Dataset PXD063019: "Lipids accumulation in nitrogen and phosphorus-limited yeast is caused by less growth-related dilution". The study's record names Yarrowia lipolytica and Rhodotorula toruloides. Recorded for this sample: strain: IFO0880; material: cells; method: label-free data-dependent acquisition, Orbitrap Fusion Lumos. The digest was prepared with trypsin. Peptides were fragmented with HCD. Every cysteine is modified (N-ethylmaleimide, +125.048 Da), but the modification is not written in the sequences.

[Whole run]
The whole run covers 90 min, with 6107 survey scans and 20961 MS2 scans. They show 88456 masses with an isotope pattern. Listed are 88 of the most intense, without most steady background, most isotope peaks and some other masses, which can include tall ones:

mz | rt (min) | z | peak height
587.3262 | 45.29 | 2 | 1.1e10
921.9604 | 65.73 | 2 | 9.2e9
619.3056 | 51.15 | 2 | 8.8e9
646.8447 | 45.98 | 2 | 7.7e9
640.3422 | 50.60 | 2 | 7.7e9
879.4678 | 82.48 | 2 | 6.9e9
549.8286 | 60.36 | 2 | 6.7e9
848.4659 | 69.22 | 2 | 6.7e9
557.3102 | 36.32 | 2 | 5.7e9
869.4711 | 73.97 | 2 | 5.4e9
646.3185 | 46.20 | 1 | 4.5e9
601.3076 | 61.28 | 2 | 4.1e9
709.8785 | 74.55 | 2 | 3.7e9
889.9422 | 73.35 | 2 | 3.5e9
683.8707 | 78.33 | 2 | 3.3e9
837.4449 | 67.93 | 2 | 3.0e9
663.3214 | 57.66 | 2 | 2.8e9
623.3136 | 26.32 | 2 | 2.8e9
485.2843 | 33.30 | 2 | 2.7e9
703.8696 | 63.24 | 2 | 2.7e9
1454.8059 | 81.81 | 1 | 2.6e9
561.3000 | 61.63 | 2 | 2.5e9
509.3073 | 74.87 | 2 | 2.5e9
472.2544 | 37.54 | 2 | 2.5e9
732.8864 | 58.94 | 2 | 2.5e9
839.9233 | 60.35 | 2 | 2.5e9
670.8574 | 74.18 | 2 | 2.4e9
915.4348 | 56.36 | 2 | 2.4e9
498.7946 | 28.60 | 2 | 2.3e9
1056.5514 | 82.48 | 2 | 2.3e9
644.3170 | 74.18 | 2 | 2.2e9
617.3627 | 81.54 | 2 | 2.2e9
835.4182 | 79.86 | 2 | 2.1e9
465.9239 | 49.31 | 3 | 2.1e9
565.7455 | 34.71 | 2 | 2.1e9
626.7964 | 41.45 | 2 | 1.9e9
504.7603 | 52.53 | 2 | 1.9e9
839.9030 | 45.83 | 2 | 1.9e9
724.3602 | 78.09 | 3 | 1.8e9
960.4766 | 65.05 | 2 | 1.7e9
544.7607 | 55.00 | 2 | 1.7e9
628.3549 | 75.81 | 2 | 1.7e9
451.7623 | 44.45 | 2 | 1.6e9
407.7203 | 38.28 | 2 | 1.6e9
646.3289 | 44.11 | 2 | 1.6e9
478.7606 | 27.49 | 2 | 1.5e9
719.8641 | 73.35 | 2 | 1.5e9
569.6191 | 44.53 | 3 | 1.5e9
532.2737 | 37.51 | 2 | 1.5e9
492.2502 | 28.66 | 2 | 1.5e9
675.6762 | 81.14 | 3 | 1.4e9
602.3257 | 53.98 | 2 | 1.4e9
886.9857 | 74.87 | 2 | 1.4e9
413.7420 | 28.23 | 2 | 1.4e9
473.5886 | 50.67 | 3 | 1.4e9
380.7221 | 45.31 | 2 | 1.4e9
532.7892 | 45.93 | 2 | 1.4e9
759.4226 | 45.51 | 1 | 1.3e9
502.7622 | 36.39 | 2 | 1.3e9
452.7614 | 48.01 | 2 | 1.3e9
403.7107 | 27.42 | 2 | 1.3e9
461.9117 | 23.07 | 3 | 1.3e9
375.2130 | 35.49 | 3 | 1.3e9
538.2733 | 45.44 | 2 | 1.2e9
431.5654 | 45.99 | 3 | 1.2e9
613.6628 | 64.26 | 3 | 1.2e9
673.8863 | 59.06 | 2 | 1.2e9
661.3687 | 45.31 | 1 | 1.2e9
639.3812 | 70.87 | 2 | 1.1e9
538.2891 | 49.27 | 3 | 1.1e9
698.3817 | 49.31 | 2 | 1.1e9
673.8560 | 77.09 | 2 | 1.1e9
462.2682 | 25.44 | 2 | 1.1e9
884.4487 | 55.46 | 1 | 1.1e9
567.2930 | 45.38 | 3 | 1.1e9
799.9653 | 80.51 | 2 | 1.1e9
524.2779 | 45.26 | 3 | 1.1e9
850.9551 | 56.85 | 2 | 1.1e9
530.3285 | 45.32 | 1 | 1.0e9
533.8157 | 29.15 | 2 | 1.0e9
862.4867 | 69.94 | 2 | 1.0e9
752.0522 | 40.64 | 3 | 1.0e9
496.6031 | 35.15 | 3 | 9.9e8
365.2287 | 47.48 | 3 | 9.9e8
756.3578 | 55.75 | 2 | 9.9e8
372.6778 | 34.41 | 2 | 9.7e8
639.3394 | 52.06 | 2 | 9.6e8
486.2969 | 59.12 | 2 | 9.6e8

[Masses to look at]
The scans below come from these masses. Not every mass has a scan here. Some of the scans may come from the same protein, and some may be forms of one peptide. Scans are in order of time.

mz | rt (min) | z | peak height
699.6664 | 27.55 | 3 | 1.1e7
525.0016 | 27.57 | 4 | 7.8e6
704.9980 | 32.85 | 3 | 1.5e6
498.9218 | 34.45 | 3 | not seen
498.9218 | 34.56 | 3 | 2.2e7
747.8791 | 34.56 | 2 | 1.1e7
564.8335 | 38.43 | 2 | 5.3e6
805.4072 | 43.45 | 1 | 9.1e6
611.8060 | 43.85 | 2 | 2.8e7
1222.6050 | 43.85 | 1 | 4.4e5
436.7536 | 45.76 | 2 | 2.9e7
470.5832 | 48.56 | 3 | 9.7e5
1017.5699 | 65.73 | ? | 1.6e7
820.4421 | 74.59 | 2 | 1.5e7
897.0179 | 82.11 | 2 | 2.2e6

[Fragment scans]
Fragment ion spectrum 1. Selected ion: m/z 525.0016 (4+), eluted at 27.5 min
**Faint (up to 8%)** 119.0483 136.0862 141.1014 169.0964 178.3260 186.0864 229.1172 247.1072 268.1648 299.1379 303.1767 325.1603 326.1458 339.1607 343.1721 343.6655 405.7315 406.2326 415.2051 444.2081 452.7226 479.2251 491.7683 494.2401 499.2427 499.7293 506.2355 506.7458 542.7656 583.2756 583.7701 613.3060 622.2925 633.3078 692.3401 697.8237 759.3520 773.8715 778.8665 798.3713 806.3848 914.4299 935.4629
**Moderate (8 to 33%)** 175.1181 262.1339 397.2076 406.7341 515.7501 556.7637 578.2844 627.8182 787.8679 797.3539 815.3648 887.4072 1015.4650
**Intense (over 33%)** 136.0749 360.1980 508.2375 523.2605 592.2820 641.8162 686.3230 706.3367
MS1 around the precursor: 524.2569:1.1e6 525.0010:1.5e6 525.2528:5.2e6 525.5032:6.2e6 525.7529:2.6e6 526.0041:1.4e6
Candidates, best first: {"ADAQHVHQQPAVEYYGQR": "99%"}
From: NADH:flavin oxidoreductase/NADH oxidase N-terminal domain-containing protein (FGENESH: predicted gene_3.537, A0A0K3CCE2)
Peak identities:
Imm-Y: 136.0749
b11(2+): 592.2820
b13(2+): 706.3367
y3: 360.1980
b9(2+): 508.2375
y4: 523.2605
b12(2+): 641.8162
y5: 686.3230
b9: 1015.4650
b10(2+): 556.7637
y6: 815.3648
b14(2+): 787.8679
y4(2+): 262.1339
y1: 175.1181
y6-H2O: 797.3539
b8: 887.4072
internal PAVE: 397.2076
b11-NH3(2+): 583.7701
y5(2+): 343.6655
b6: 622.2925
y7: 914.4299
internal PAV: 268.1648
b7: 759.3520
b13-NH3(2+): 697.8237
b8(2+): 444.2081
y2: 303.1767
internal PA: 169.0964
y3-NH3: 343.1721
b9(3+): 339.1607
y4-NH3: 506.2355
internal VE: 229.1172
internal GQ: 186.0864
b9-NH3(2+): 499.7293
internal PA-CO: 141.1014
b14-H2O(2+): 778.8665
b12-NH3(2+): 633.3078
b11-H2O(2+): 583.2756

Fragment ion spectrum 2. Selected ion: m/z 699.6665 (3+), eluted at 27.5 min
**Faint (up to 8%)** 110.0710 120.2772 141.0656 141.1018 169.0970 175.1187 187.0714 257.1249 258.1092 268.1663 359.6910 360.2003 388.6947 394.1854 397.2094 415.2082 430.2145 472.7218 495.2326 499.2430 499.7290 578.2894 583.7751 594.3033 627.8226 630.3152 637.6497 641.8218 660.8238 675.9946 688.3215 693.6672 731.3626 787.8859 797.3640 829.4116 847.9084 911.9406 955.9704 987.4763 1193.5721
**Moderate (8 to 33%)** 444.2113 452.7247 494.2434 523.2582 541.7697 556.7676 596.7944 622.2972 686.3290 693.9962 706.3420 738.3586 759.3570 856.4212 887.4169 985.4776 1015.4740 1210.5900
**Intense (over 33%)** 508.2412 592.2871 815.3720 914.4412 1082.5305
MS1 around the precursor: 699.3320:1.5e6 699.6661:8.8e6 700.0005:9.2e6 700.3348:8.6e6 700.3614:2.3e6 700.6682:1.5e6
The same neutral mass as scan 1, at another charge and at about the same time. The peaks in common include that scan's b11(2+), b12(2+), b13(2+), y1, y3, y5, y6 and y7.
Candidates, best first: {"ADAQHVHQQPAVEYYGQR": "99%"}
From: NADH:flavin oxidoreductase/NADH oxidase N-terminal domain-containing protein (FGENESH: predicted gene_3.537, A0A0K3CCE2)
Peak identities:
y9: 1082.5305
b9(2+): 508.2412
y6: 815.3720
y7: 914.4412
b11(2+): 592.2871
y9(2+): 541.7697
y5: 686.3290
b9: 1015.4740
y8: 985.4776
b8(2+): 444.2113
precursor-NH3(3+): 693.9962
b7: 759.3570
y14(2+): 856.4212
b8: 887.4169
b6: 622.2972
b10(2+): 556.7676
y12(2+): 738.3586
b13(2+): 706.3420
y10-H2O(2+): 596.7944
y10: 1210.5900
b12(2+): 641.8218
internal PA: 169.0970
y3: 360.2003
y16(2+): 955.9704
b2: 187.0714
b9-NH3(2+): 499.7290
a7: 731.3626
internal PAVE: 397.2094
b11-NH3(2+): 583.7751
internal QQ: 257.1249
y11-H2O(2+): 660.8238
internal PAV: 268.1663
precursor-H2O(3+): 693.6672
a6: 594.3033
y16(3+): 637.6497
y15-NH3(2+): 911.9406
y1: 175.1187
y10-NH3: 1193.5721
Imm-H: 110.0710
internal PA-CO: 141.1018
internal HQQ: 394.1854
b3: 258.1092
y14-NH3(2+): 847.9084
y6-H2O: 797.3640
y17(3+): 675.9946
a9: 987.4763

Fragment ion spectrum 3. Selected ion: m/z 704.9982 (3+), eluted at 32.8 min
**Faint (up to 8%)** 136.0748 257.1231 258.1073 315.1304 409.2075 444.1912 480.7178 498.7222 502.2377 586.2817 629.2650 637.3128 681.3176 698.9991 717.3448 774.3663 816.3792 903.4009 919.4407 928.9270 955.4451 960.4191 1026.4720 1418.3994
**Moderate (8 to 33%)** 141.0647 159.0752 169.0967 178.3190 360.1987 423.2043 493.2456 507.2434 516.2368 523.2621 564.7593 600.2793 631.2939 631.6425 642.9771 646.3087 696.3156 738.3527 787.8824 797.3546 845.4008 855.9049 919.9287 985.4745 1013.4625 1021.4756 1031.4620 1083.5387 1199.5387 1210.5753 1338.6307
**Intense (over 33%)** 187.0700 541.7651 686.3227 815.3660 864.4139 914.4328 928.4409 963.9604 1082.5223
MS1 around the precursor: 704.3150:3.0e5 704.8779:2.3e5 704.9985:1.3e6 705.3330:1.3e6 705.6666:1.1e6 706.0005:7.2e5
Relative to scan 2, this peptide measures about 16.00 Da heavier. Recurring here: scan 2's y5, y6, y7, y8, y9, y9(2+), y10 and y12(2+). Shifted by that mass, divided by the ion's charge: scan 2's b8 to 903.4009, b9 to 1031.4620, b9(2+) to 516.2368, b10(2+) to 564.7593, b11(2+) to 600.2793.
Candidates, best first: {"ADAQH[Oxidation]VHQQPAVEYYGQR": "90%"}
From: NADH:flavin oxidoreductase/NADH oxidase N-terminal domain-containing protein (FGENESH: predicted gene_3.537, A0A0K3CCE2)
Peak identities:
y9: 1082.5223
y14(2+): 864.4139
y6: 815.3660
y16(2+): 963.9604
y7: 914.4328
y15(2+): 928.4409
y5: 686.3227
y9(2+): 541.7651
b2: 187.0700
y15-NH3(2+): 919.9287
y16(3+): 642.9771
b9: 1031.4620
a2: 159.0752
y4: 523.2621
y17(2+): 1021.4756
b11(2+): 600.2793
y14-NH3(2+): 855.9049
y10: 1210.5753
b9(2+): 516.2368
y8: 985.4745
y3: 360.1987
y13(2+): 787.8824
y12(2+): 738.3527
y8(2+): 493.2456
b9-H2O: 1013.4625
internal PA: 169.0967
b10(2+): 564.7593
y6-H2O: 797.3546
y11: 1338.6307
b11: 1199.5387
b3: 258.1073
y16-NH3(2+): 955.4451
Imm-Y: 136.0748
b8: 903.4009
y17(3+): 681.3176
internal QQ: 257.1231
precursor-H2O(3+): 698.9991
internal DAQ: 315.1304
y15-H2O(2+): 919.4407

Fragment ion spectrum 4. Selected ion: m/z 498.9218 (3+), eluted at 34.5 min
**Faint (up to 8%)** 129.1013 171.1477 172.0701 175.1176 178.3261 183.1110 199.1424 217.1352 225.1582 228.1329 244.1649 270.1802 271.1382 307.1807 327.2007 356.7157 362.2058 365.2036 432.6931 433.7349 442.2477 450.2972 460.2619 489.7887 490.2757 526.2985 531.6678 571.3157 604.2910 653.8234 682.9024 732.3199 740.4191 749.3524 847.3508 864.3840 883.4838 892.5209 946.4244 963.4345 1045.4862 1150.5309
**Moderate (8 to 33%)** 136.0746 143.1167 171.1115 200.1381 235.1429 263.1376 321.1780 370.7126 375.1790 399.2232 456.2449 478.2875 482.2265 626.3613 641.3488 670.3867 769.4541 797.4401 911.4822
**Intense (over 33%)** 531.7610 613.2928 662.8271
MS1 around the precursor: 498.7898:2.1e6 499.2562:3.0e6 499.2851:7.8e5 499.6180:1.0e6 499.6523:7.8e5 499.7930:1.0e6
Candidates, best first: {"AVVYVVDSSDRER": "99%"}
From: ADP-ribosylation factor-like protein 1 (Rt10032_c09g3753, A0A511KIL9)
Peak identities:
y11(2+): 662.8271
y10(2+): 613.2928
y9(2+): 531.7610
a2: 143.1167
b2: 171.1115
y6(2+): 375.1790
y8(2+): 482.2265
internal VY-CO: 235.1429
Imm-Y: 136.0746
internal VY: 263.1376
y3-H2O: 442.2477
b3: 270.1802
y7-NH3: 847.3508
y8-NH3: 946.4244
y3: 460.2619
y1: 175.1176
internal VVY: 362.2058
y7(2+): 432.6931
y11-H2O(2+): 653.8234
internal VV-CO: 171.1477
y6: 749.3524
internal VV: 199.1424
y6-NH3: 732.3199
y7: 864.3840
y9-NH3: 1045.4862
y10-H2O(2+): 604.2910
Likely interfering peptide: NIVVQQAPK (2+), giving b2 228.1329, y2 244.1649, b3 327.2007, y5 571.3157, y6 670.3867, y7 769.4541

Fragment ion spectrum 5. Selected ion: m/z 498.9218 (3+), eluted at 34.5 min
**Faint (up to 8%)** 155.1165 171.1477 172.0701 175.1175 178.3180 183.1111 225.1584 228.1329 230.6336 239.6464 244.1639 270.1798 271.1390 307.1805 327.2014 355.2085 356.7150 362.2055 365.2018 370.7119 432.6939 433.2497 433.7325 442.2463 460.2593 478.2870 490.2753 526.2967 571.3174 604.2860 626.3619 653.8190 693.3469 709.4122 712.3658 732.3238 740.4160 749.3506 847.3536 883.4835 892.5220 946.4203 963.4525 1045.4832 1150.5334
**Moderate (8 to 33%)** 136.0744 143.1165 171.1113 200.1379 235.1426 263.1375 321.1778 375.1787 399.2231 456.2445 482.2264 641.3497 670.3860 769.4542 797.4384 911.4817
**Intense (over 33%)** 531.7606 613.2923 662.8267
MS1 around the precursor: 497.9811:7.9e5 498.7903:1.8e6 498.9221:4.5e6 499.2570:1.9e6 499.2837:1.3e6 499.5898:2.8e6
Same precursor as scan 4 and at about the same time. Shared peaks include scan 4's y3, y6, y6(2+), y7(2+), y8(2+), y9(2+), y10(2+) and y11(2+).
Candidates, best first: {"AVVYVVDSSDRER": "99%"}
From: ADP-ribosylation factor-like protein 1 (Rt10032_c09g3753, A0A511KIL9)
Peak identities:
y11(2+): 662.8267
y10(2+): 613.2923
y9(2+): 531.7606
a2: 143.1165
y6(2+): 375.1787
y8(2+): 482.2264
b2: 171.1113
internal VY-CO: 235.1426
Imm-Y: 136.0744
internal VY: 263.1375
y3-H2O: 442.2463
y3: 460.2593
b3: 270.1798
y7(2+): 432.6939
y8-NH3: 946.4203
y1: 175.1175
y7-NH3: 847.3536
internal VVY: 362.2055
y11-H2O(2+): 653.8190
y12(2+): 712.3658
y3(2+): 230.6336
b4: 433.2497
y6: 749.3506
y9-NH3: 1045.4832
y10-H2O(2+): 604.2860
y8: 963.4525
y6-NH3: 732.3238
Likely interfering peptide: NIVVQQAPK (2+), giving b2 228.1329, y2 244.1639, b3 327.2014, y5 571.3174, y6 670.3860, y7 769.4542

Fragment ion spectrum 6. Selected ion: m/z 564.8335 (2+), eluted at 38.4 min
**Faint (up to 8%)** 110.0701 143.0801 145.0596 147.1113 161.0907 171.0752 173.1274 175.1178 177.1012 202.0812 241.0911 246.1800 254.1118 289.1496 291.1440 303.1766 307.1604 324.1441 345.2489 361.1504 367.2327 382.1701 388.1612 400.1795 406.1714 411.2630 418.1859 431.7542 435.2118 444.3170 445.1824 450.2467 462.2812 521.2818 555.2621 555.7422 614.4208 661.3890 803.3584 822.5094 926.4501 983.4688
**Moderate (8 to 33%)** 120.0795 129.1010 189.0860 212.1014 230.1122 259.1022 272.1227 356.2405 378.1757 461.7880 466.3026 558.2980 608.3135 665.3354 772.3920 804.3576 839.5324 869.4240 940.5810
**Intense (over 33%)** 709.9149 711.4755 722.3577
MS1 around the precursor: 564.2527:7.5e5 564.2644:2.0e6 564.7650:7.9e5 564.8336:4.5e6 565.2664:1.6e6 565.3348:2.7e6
Candidates, best first: {"TSTQPAVVVVK": "99%"}
From: histidine kinase (FGENESH: predicted gene_7.419, A0A0K3CGS6)
Peak identities:
y7: 711.4755
y1-H2O: 129.1010
y9: 940.5810
b2: 189.0860
internal PAVVV: 466.3026
y7(2+): 356.2405
y9-H2O(2+): 461.7880
y8: 839.5324
b3-H2O: 272.1227
a2: 161.0907
internal PAVV: 367.2327
y8-NH3: 822.5094
b4-H2O: 400.1795
y4: 444.3170
y3: 345.2489
y1: 147.1113
y9-NH3(2+): 462.2812
y6: 614.4208
y2: 246.1800
b2-H2O: 171.0752

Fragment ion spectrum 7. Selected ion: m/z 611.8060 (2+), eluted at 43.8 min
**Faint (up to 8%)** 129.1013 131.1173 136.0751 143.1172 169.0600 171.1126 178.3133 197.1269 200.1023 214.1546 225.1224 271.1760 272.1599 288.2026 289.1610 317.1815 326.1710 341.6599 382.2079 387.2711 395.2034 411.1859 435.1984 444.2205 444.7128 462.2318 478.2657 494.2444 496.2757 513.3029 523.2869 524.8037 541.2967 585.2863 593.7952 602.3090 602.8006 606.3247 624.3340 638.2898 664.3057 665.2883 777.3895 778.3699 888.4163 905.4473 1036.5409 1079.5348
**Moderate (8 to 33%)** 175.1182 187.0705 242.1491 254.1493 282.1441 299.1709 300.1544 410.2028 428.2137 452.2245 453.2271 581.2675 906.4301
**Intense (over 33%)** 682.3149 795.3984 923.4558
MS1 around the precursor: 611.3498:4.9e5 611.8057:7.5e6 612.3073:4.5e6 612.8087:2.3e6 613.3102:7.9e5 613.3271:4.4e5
Candidates, best first: {"EGIQLTEYNR": "99%"}
From: NADH:flavin oxidoreductase/NADH oxidase N-terminal domain-containing protein (FGENESH: predicted gene_3.537, A0A0K3CCE2)
Peak identities:
y5: 682.3149
y6: 795.3984
y7: 923.4558
y4: 581.2675
b4-H2O: 410.2028
y7-H2O(2+): 453.2271
y3: 452.2245
y7-NH3: 906.4301
internal GIQ: 299.1709
b2: 187.0705
internal IQ: 242.1491
b3-H2O: 282.1441
y1: 175.1182
b4: 428.2137
b3: 300.1544
b5-H2O: 523.2869
y2: 289.1610
b2-H2O: 169.0600
y7-H2O: 905.4473
y7(2+): 462.2318
precursor-H2O(2+): 602.8006
b5: 541.2967
y6-H2O: 777.3895
b6-H2O: 624.3340
a5: 513.3029
y8: 1036.5409
y5-H2O: 664.3057
internal IQ-CO: 214.1546
y5-NH3: 665.2883
Imm-Y: 136.0751
internal GI-CO: 143.1172
b4-NH3: 411.1859
y3-NH3: 435.1984
a3: 272.1599
y5(2+): 341.6599
y6-NH3: 778.3699
internal GI: 171.1126

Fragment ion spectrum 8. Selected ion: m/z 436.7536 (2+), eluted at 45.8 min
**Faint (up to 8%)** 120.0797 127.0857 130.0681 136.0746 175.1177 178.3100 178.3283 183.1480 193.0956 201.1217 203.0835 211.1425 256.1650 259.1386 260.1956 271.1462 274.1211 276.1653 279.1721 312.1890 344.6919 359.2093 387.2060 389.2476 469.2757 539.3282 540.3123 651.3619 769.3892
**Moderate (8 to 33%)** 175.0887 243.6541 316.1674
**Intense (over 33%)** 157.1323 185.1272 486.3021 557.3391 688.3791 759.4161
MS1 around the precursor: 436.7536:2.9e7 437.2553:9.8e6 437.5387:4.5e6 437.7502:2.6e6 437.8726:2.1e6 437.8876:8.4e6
Candidates, best first: {"LAMAPLTR": "99%"}
From: NADH:flavin oxidoreductase/NADH oxidase N-terminal domain-containing protein (FGENESH: predicted gene_3.537, A0A0K3CCE2)
Peak identities:
y6: 688.3791
y4: 486.3021
y7: 759.4161
y5: 557.3391
a2: 157.1323
b2: 185.1272
y4(2+): 243.6541
b3: 316.1674
internal AM-CO: 175.0887
y4-NH3: 469.2757
internal AM: 203.0835
y1: 175.1177
y5(2+): 279.1721
internal AMA: 274.1211
y3: 389.2476
internal PL: 211.1425
a4: 359.2093
y2-NH3: 259.1386
y2: 276.1653
internal PL-CO: 183.1480
b4: 387.2060
y6(2+): 344.6919
internal PLT: 312.1890
y5-NH3: 540.3123
y5-H2O: 539.3282

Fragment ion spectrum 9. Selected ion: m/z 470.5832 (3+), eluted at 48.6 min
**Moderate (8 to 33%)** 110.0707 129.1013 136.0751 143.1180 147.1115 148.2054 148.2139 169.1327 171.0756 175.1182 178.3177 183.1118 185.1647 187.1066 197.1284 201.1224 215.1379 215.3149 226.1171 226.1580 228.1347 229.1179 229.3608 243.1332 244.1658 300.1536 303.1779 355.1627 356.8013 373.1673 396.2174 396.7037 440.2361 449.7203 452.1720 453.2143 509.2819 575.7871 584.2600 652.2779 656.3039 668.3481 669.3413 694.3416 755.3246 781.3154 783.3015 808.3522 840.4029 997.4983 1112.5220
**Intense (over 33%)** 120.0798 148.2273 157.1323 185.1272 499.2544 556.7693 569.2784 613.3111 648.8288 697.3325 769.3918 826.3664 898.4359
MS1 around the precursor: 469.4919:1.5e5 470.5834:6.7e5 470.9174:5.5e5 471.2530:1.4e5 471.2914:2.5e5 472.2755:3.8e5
Candidates, best first: {"LALDVETVEHQR": "99%"}
From: histidine kinase (FGENESH: predicted gene_7.419, A0A0K3CGS6)
Peak identities:
y10(2+): 613.3111
a2: 157.1323
y9(2+): 556.7693
y6: 769.3918
y7: 898.4359
y11(2+): 648.8288
b2: 185.1272
y4: 569.2784
y8(2+): 499.2544
y5: 668.3481
internal LD: 229.1179
Imm-H: 110.0707
y3: 440.2361
y1: 175.1182
y8: 997.4983
y7(2+): 449.7203
y9: 1112.5220
internal ALD: 300.1536
internal TV: 201.1224
internal TV-H2O: 183.1118
y2: 303.1779

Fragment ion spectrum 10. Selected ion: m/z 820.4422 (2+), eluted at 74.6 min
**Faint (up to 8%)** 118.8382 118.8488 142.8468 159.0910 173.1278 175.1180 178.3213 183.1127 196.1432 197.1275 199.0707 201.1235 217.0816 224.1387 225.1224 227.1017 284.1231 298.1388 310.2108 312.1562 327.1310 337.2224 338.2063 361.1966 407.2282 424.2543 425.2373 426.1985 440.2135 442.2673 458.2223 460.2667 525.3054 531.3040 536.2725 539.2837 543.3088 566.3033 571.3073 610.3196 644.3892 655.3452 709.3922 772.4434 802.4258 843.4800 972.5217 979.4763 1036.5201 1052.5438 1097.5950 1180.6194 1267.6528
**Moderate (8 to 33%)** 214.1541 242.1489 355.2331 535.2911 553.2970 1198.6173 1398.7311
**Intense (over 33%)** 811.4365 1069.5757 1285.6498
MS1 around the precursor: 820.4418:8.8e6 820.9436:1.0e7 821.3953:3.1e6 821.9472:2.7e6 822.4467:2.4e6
Candidates, best first: {"QLLSEPEAQLAVWR": "99%"}
From: histidine kinase (FGENESH: predicted gene_7.419, A0A0K3CGS6)
Peak identities:
y9: 1069.5757
precursor-H2O(2+): 811.4365
y11: 1285.6498
y12: 1398.7311
b2: 242.1489
a2: 214.1541
b3: 355.2331
y10: 1198.6173
y9(2+): 535.2911
b5-H2O: 553.2970
y7: 843.4800
b3-NH3: 338.2063
y2: 361.1966
internal SE-H2O: 199.0707
b2-H2O: 224.1387
y6: 772.4434
y8: 972.5217
y4: 531.3040
b3-H2O: 337.2224
y3: 460.2667
y5: 644.3892
b5: 571.3073
y1: 175.1180
b4-NH3: 425.2373
b2-NH3: 225.1224
b4-H2O: 424.2543
Imm-W: 159.0910
internal EP: 227.1017
b4: 442.2673
internal SE: 217.0816
internal PEA: 298.1388
b11: 1180.6194
internal PEAQ: 426.1985
internal PEAQL: 539.2837
internal LS-H2O: 183.1127
b9-NH3: 979.4763
a5: 543.3088
internal PEAQLA: 610.3196
y9-NH3: 1052.5438
internal LS: 201.1235
internal LS-CO: 173.1278

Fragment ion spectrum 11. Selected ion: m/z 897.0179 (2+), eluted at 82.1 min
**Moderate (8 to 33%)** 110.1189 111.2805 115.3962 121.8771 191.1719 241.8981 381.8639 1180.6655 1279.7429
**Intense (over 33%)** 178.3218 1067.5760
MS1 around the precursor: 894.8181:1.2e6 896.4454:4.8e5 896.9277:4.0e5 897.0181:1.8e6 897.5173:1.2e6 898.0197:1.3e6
Candidates, best first: {"AVPVFVLPAPSSSPVVAR": "60%"}
From: Proteophosphoglycan ppg4 (FGENESH: predicted gene_6.132, A0A0K3CC98), if the peptide is right
Peak identities:
y11: 1067.5760
y13: 1279.7429
y12: 1180.6655

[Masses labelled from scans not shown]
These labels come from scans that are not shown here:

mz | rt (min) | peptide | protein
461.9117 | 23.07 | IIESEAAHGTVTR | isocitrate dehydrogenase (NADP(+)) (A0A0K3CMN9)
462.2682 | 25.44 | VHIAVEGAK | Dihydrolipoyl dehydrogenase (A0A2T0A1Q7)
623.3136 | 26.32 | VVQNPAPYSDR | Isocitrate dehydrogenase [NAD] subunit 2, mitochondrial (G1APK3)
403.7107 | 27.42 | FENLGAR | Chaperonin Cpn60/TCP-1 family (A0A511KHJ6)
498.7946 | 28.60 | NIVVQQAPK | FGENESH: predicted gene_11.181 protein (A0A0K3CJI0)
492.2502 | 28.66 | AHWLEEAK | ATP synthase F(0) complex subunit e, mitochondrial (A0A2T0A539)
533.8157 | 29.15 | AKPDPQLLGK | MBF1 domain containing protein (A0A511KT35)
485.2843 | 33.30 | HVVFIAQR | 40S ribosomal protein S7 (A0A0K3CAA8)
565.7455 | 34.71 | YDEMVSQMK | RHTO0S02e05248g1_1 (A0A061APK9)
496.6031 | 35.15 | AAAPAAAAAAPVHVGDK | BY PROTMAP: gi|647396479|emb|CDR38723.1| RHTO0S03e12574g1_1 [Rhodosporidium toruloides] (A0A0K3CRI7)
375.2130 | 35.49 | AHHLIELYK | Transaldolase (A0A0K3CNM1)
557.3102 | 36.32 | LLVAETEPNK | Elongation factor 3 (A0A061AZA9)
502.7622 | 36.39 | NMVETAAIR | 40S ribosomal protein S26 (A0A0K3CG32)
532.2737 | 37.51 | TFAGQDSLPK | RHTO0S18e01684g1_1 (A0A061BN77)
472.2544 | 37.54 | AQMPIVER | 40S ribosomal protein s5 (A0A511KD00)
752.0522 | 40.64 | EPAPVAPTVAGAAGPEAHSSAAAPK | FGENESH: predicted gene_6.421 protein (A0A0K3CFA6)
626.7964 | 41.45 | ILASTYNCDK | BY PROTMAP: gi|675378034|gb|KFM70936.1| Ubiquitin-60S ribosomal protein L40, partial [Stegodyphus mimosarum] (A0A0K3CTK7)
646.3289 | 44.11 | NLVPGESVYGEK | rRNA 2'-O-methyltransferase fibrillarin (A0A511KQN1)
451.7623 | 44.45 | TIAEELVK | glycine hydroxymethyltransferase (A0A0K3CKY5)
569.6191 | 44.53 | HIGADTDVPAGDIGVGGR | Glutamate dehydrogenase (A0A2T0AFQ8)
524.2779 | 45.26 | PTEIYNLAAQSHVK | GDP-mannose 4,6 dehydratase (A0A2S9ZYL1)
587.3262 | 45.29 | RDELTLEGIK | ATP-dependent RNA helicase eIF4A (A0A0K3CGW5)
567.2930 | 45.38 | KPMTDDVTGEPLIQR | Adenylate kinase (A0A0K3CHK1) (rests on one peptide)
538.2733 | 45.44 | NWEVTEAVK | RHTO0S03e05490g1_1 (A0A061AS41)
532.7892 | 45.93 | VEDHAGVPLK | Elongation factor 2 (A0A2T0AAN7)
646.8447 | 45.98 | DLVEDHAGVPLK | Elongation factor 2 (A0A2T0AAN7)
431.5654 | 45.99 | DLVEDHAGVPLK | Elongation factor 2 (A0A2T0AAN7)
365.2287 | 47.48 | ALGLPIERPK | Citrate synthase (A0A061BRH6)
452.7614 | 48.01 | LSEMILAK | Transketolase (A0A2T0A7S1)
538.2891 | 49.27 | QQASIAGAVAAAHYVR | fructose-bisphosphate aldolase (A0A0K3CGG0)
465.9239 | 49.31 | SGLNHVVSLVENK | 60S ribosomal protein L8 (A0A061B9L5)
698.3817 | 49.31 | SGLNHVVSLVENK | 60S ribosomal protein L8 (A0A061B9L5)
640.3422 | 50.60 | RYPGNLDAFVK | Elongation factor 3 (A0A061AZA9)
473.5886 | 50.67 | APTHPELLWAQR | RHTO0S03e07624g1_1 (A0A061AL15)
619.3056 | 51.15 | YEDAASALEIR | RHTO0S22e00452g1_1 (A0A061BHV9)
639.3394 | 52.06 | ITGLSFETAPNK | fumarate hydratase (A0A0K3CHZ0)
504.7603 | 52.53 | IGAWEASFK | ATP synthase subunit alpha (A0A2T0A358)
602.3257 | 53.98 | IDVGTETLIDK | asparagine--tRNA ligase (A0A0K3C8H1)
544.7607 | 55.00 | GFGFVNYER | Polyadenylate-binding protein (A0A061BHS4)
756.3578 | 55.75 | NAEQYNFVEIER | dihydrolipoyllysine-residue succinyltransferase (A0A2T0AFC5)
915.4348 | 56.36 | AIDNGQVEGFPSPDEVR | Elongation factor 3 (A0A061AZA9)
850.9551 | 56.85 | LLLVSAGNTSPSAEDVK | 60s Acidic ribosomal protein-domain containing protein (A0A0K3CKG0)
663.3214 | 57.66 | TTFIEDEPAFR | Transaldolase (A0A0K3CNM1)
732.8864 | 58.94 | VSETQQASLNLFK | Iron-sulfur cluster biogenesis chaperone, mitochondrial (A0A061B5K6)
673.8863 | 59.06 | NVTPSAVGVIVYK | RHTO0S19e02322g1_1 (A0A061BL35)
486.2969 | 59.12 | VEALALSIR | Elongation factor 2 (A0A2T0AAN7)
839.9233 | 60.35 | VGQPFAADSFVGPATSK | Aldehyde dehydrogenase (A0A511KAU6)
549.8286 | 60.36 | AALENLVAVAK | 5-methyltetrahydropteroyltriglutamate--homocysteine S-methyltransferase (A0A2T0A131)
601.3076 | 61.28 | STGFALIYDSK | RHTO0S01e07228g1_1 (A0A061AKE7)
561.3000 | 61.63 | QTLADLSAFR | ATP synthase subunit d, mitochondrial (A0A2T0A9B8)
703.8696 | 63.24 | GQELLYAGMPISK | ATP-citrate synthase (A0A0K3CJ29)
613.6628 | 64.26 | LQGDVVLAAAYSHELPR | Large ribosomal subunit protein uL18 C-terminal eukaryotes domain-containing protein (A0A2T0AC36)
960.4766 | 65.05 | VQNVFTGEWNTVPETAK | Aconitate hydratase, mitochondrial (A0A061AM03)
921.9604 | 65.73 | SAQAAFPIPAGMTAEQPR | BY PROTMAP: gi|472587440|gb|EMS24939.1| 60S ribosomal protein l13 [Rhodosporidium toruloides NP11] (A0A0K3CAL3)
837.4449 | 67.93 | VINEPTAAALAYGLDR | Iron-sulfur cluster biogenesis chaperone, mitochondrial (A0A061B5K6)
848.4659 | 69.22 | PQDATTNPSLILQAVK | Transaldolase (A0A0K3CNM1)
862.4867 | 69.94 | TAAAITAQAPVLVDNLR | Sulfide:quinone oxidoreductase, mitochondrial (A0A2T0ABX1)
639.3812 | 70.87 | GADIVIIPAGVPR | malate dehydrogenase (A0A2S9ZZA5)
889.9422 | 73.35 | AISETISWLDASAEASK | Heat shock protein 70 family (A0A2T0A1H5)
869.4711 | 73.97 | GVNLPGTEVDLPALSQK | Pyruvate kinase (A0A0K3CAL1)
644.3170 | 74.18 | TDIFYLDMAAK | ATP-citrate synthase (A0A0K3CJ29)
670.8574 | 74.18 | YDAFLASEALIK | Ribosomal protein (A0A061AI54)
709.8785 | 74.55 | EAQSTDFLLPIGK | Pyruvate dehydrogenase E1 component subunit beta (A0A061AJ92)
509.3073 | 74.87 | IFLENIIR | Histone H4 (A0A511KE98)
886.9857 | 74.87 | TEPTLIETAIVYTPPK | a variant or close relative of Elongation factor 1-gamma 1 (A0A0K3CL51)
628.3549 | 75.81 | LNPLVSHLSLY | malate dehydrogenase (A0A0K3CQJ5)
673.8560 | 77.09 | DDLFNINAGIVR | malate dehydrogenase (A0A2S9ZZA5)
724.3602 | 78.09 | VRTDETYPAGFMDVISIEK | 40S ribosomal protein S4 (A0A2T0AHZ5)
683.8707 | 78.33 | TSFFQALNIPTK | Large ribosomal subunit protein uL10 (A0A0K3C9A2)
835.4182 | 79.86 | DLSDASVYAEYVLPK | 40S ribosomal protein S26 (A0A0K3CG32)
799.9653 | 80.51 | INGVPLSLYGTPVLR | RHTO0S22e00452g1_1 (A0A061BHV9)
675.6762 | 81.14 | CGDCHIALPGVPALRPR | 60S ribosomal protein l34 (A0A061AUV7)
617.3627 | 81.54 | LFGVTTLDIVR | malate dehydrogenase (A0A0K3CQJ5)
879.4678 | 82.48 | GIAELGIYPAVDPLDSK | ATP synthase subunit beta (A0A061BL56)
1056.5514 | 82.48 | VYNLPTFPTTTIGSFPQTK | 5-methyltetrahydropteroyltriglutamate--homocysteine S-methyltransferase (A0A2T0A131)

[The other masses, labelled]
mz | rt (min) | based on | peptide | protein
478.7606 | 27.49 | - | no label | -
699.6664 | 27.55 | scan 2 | ADAQHVHQQPAVEYYGQR | NADH:flavin oxidoreductase/NADH oxidase N-terminal domain-containing protein (A0A0K3CCE2)
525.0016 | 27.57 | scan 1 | ADAQHVHQQPAVEYYGQR | NADH:flavin oxidoreductase/NADH oxidase N-terminal domain-containing protein (A0A0K3CCE2)
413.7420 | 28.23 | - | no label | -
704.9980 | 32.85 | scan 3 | ADAQH[Oxidation]VHQQPAVEYYGQR | NADH:flavin oxidoreductase/NADH oxidase N-terminal domain-containing protein (A0A0K3CCE2)
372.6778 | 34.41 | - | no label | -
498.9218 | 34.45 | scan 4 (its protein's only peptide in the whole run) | AVVYVVDSSDRER | ADP-ribosylation factor-like protein 1 (A0A511KIL9) (rests on one peptide)
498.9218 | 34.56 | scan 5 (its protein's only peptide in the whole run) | AVVYVVDSSDRER | ADP-ribosylation factor-like protein 1 (A0A511KIL9) (rests on one peptide)
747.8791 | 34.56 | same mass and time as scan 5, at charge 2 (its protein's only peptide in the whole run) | AVVYVVDSSDRER | ADP-ribosylation factor-like protein 1 (A0A511KIL9) (rests on one peptide)
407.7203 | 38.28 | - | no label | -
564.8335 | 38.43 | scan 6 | TSTQPAVVVVK | histidine kinase (A0A0K3CGS6)
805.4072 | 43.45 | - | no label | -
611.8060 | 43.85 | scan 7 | EGIQLTEYNR | NADH:flavin oxidoreductase/NADH oxidase N-terminal domain-containing protein (A0A0K3CCE2)
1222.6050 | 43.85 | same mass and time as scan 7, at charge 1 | EGIQLTEYNR | NADH:flavin oxidoreductase/NADH oxidase N-terminal domain-containing protein (A0A0K3CCE2)
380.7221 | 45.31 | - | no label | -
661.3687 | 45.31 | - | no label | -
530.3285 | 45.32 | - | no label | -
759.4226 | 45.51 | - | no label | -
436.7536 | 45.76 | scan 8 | LAMAPLTR | NADH:flavin oxidoreductase/NADH oxidase N-terminal domain-containing protein (A0A0K3CCE2)
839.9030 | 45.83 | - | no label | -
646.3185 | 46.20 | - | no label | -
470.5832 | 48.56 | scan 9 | LALDVETVEHQR | histidine kinase (A0A0K3CGS6)
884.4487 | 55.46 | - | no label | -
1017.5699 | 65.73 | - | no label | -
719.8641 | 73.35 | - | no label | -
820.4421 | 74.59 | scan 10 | QLLSEPEAQLAVWR | histidine kinase (A0A0K3CGS6)
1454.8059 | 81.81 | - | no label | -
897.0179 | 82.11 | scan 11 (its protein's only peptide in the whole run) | AVPVFVLPAPSSSPVVAR (uncertain) | Proteophosphoglycan ppg4 (A0A0K3CC98), if the peptide is right (rests on one peptide)

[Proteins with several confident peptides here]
- Scans 1, 2, 3, 7 and 8: 3 peptides of NADH:flavin oxidoreductase/NADH oxidase N-terminal domain-containing protein (FGENESH: predicted gene_3.537, A0A0K3CCE2). These scans cover residues 25-32, 35-52 and 342-351 of its 376 residues.
- Scans 6, 9 and 10: 3 peptides of histidine kinase (FGENESH: predicted gene_7.419, A0A0K3CGS6). These scans cover residues 594-604, 656-669 and 1233-1244 of its 2650 residues.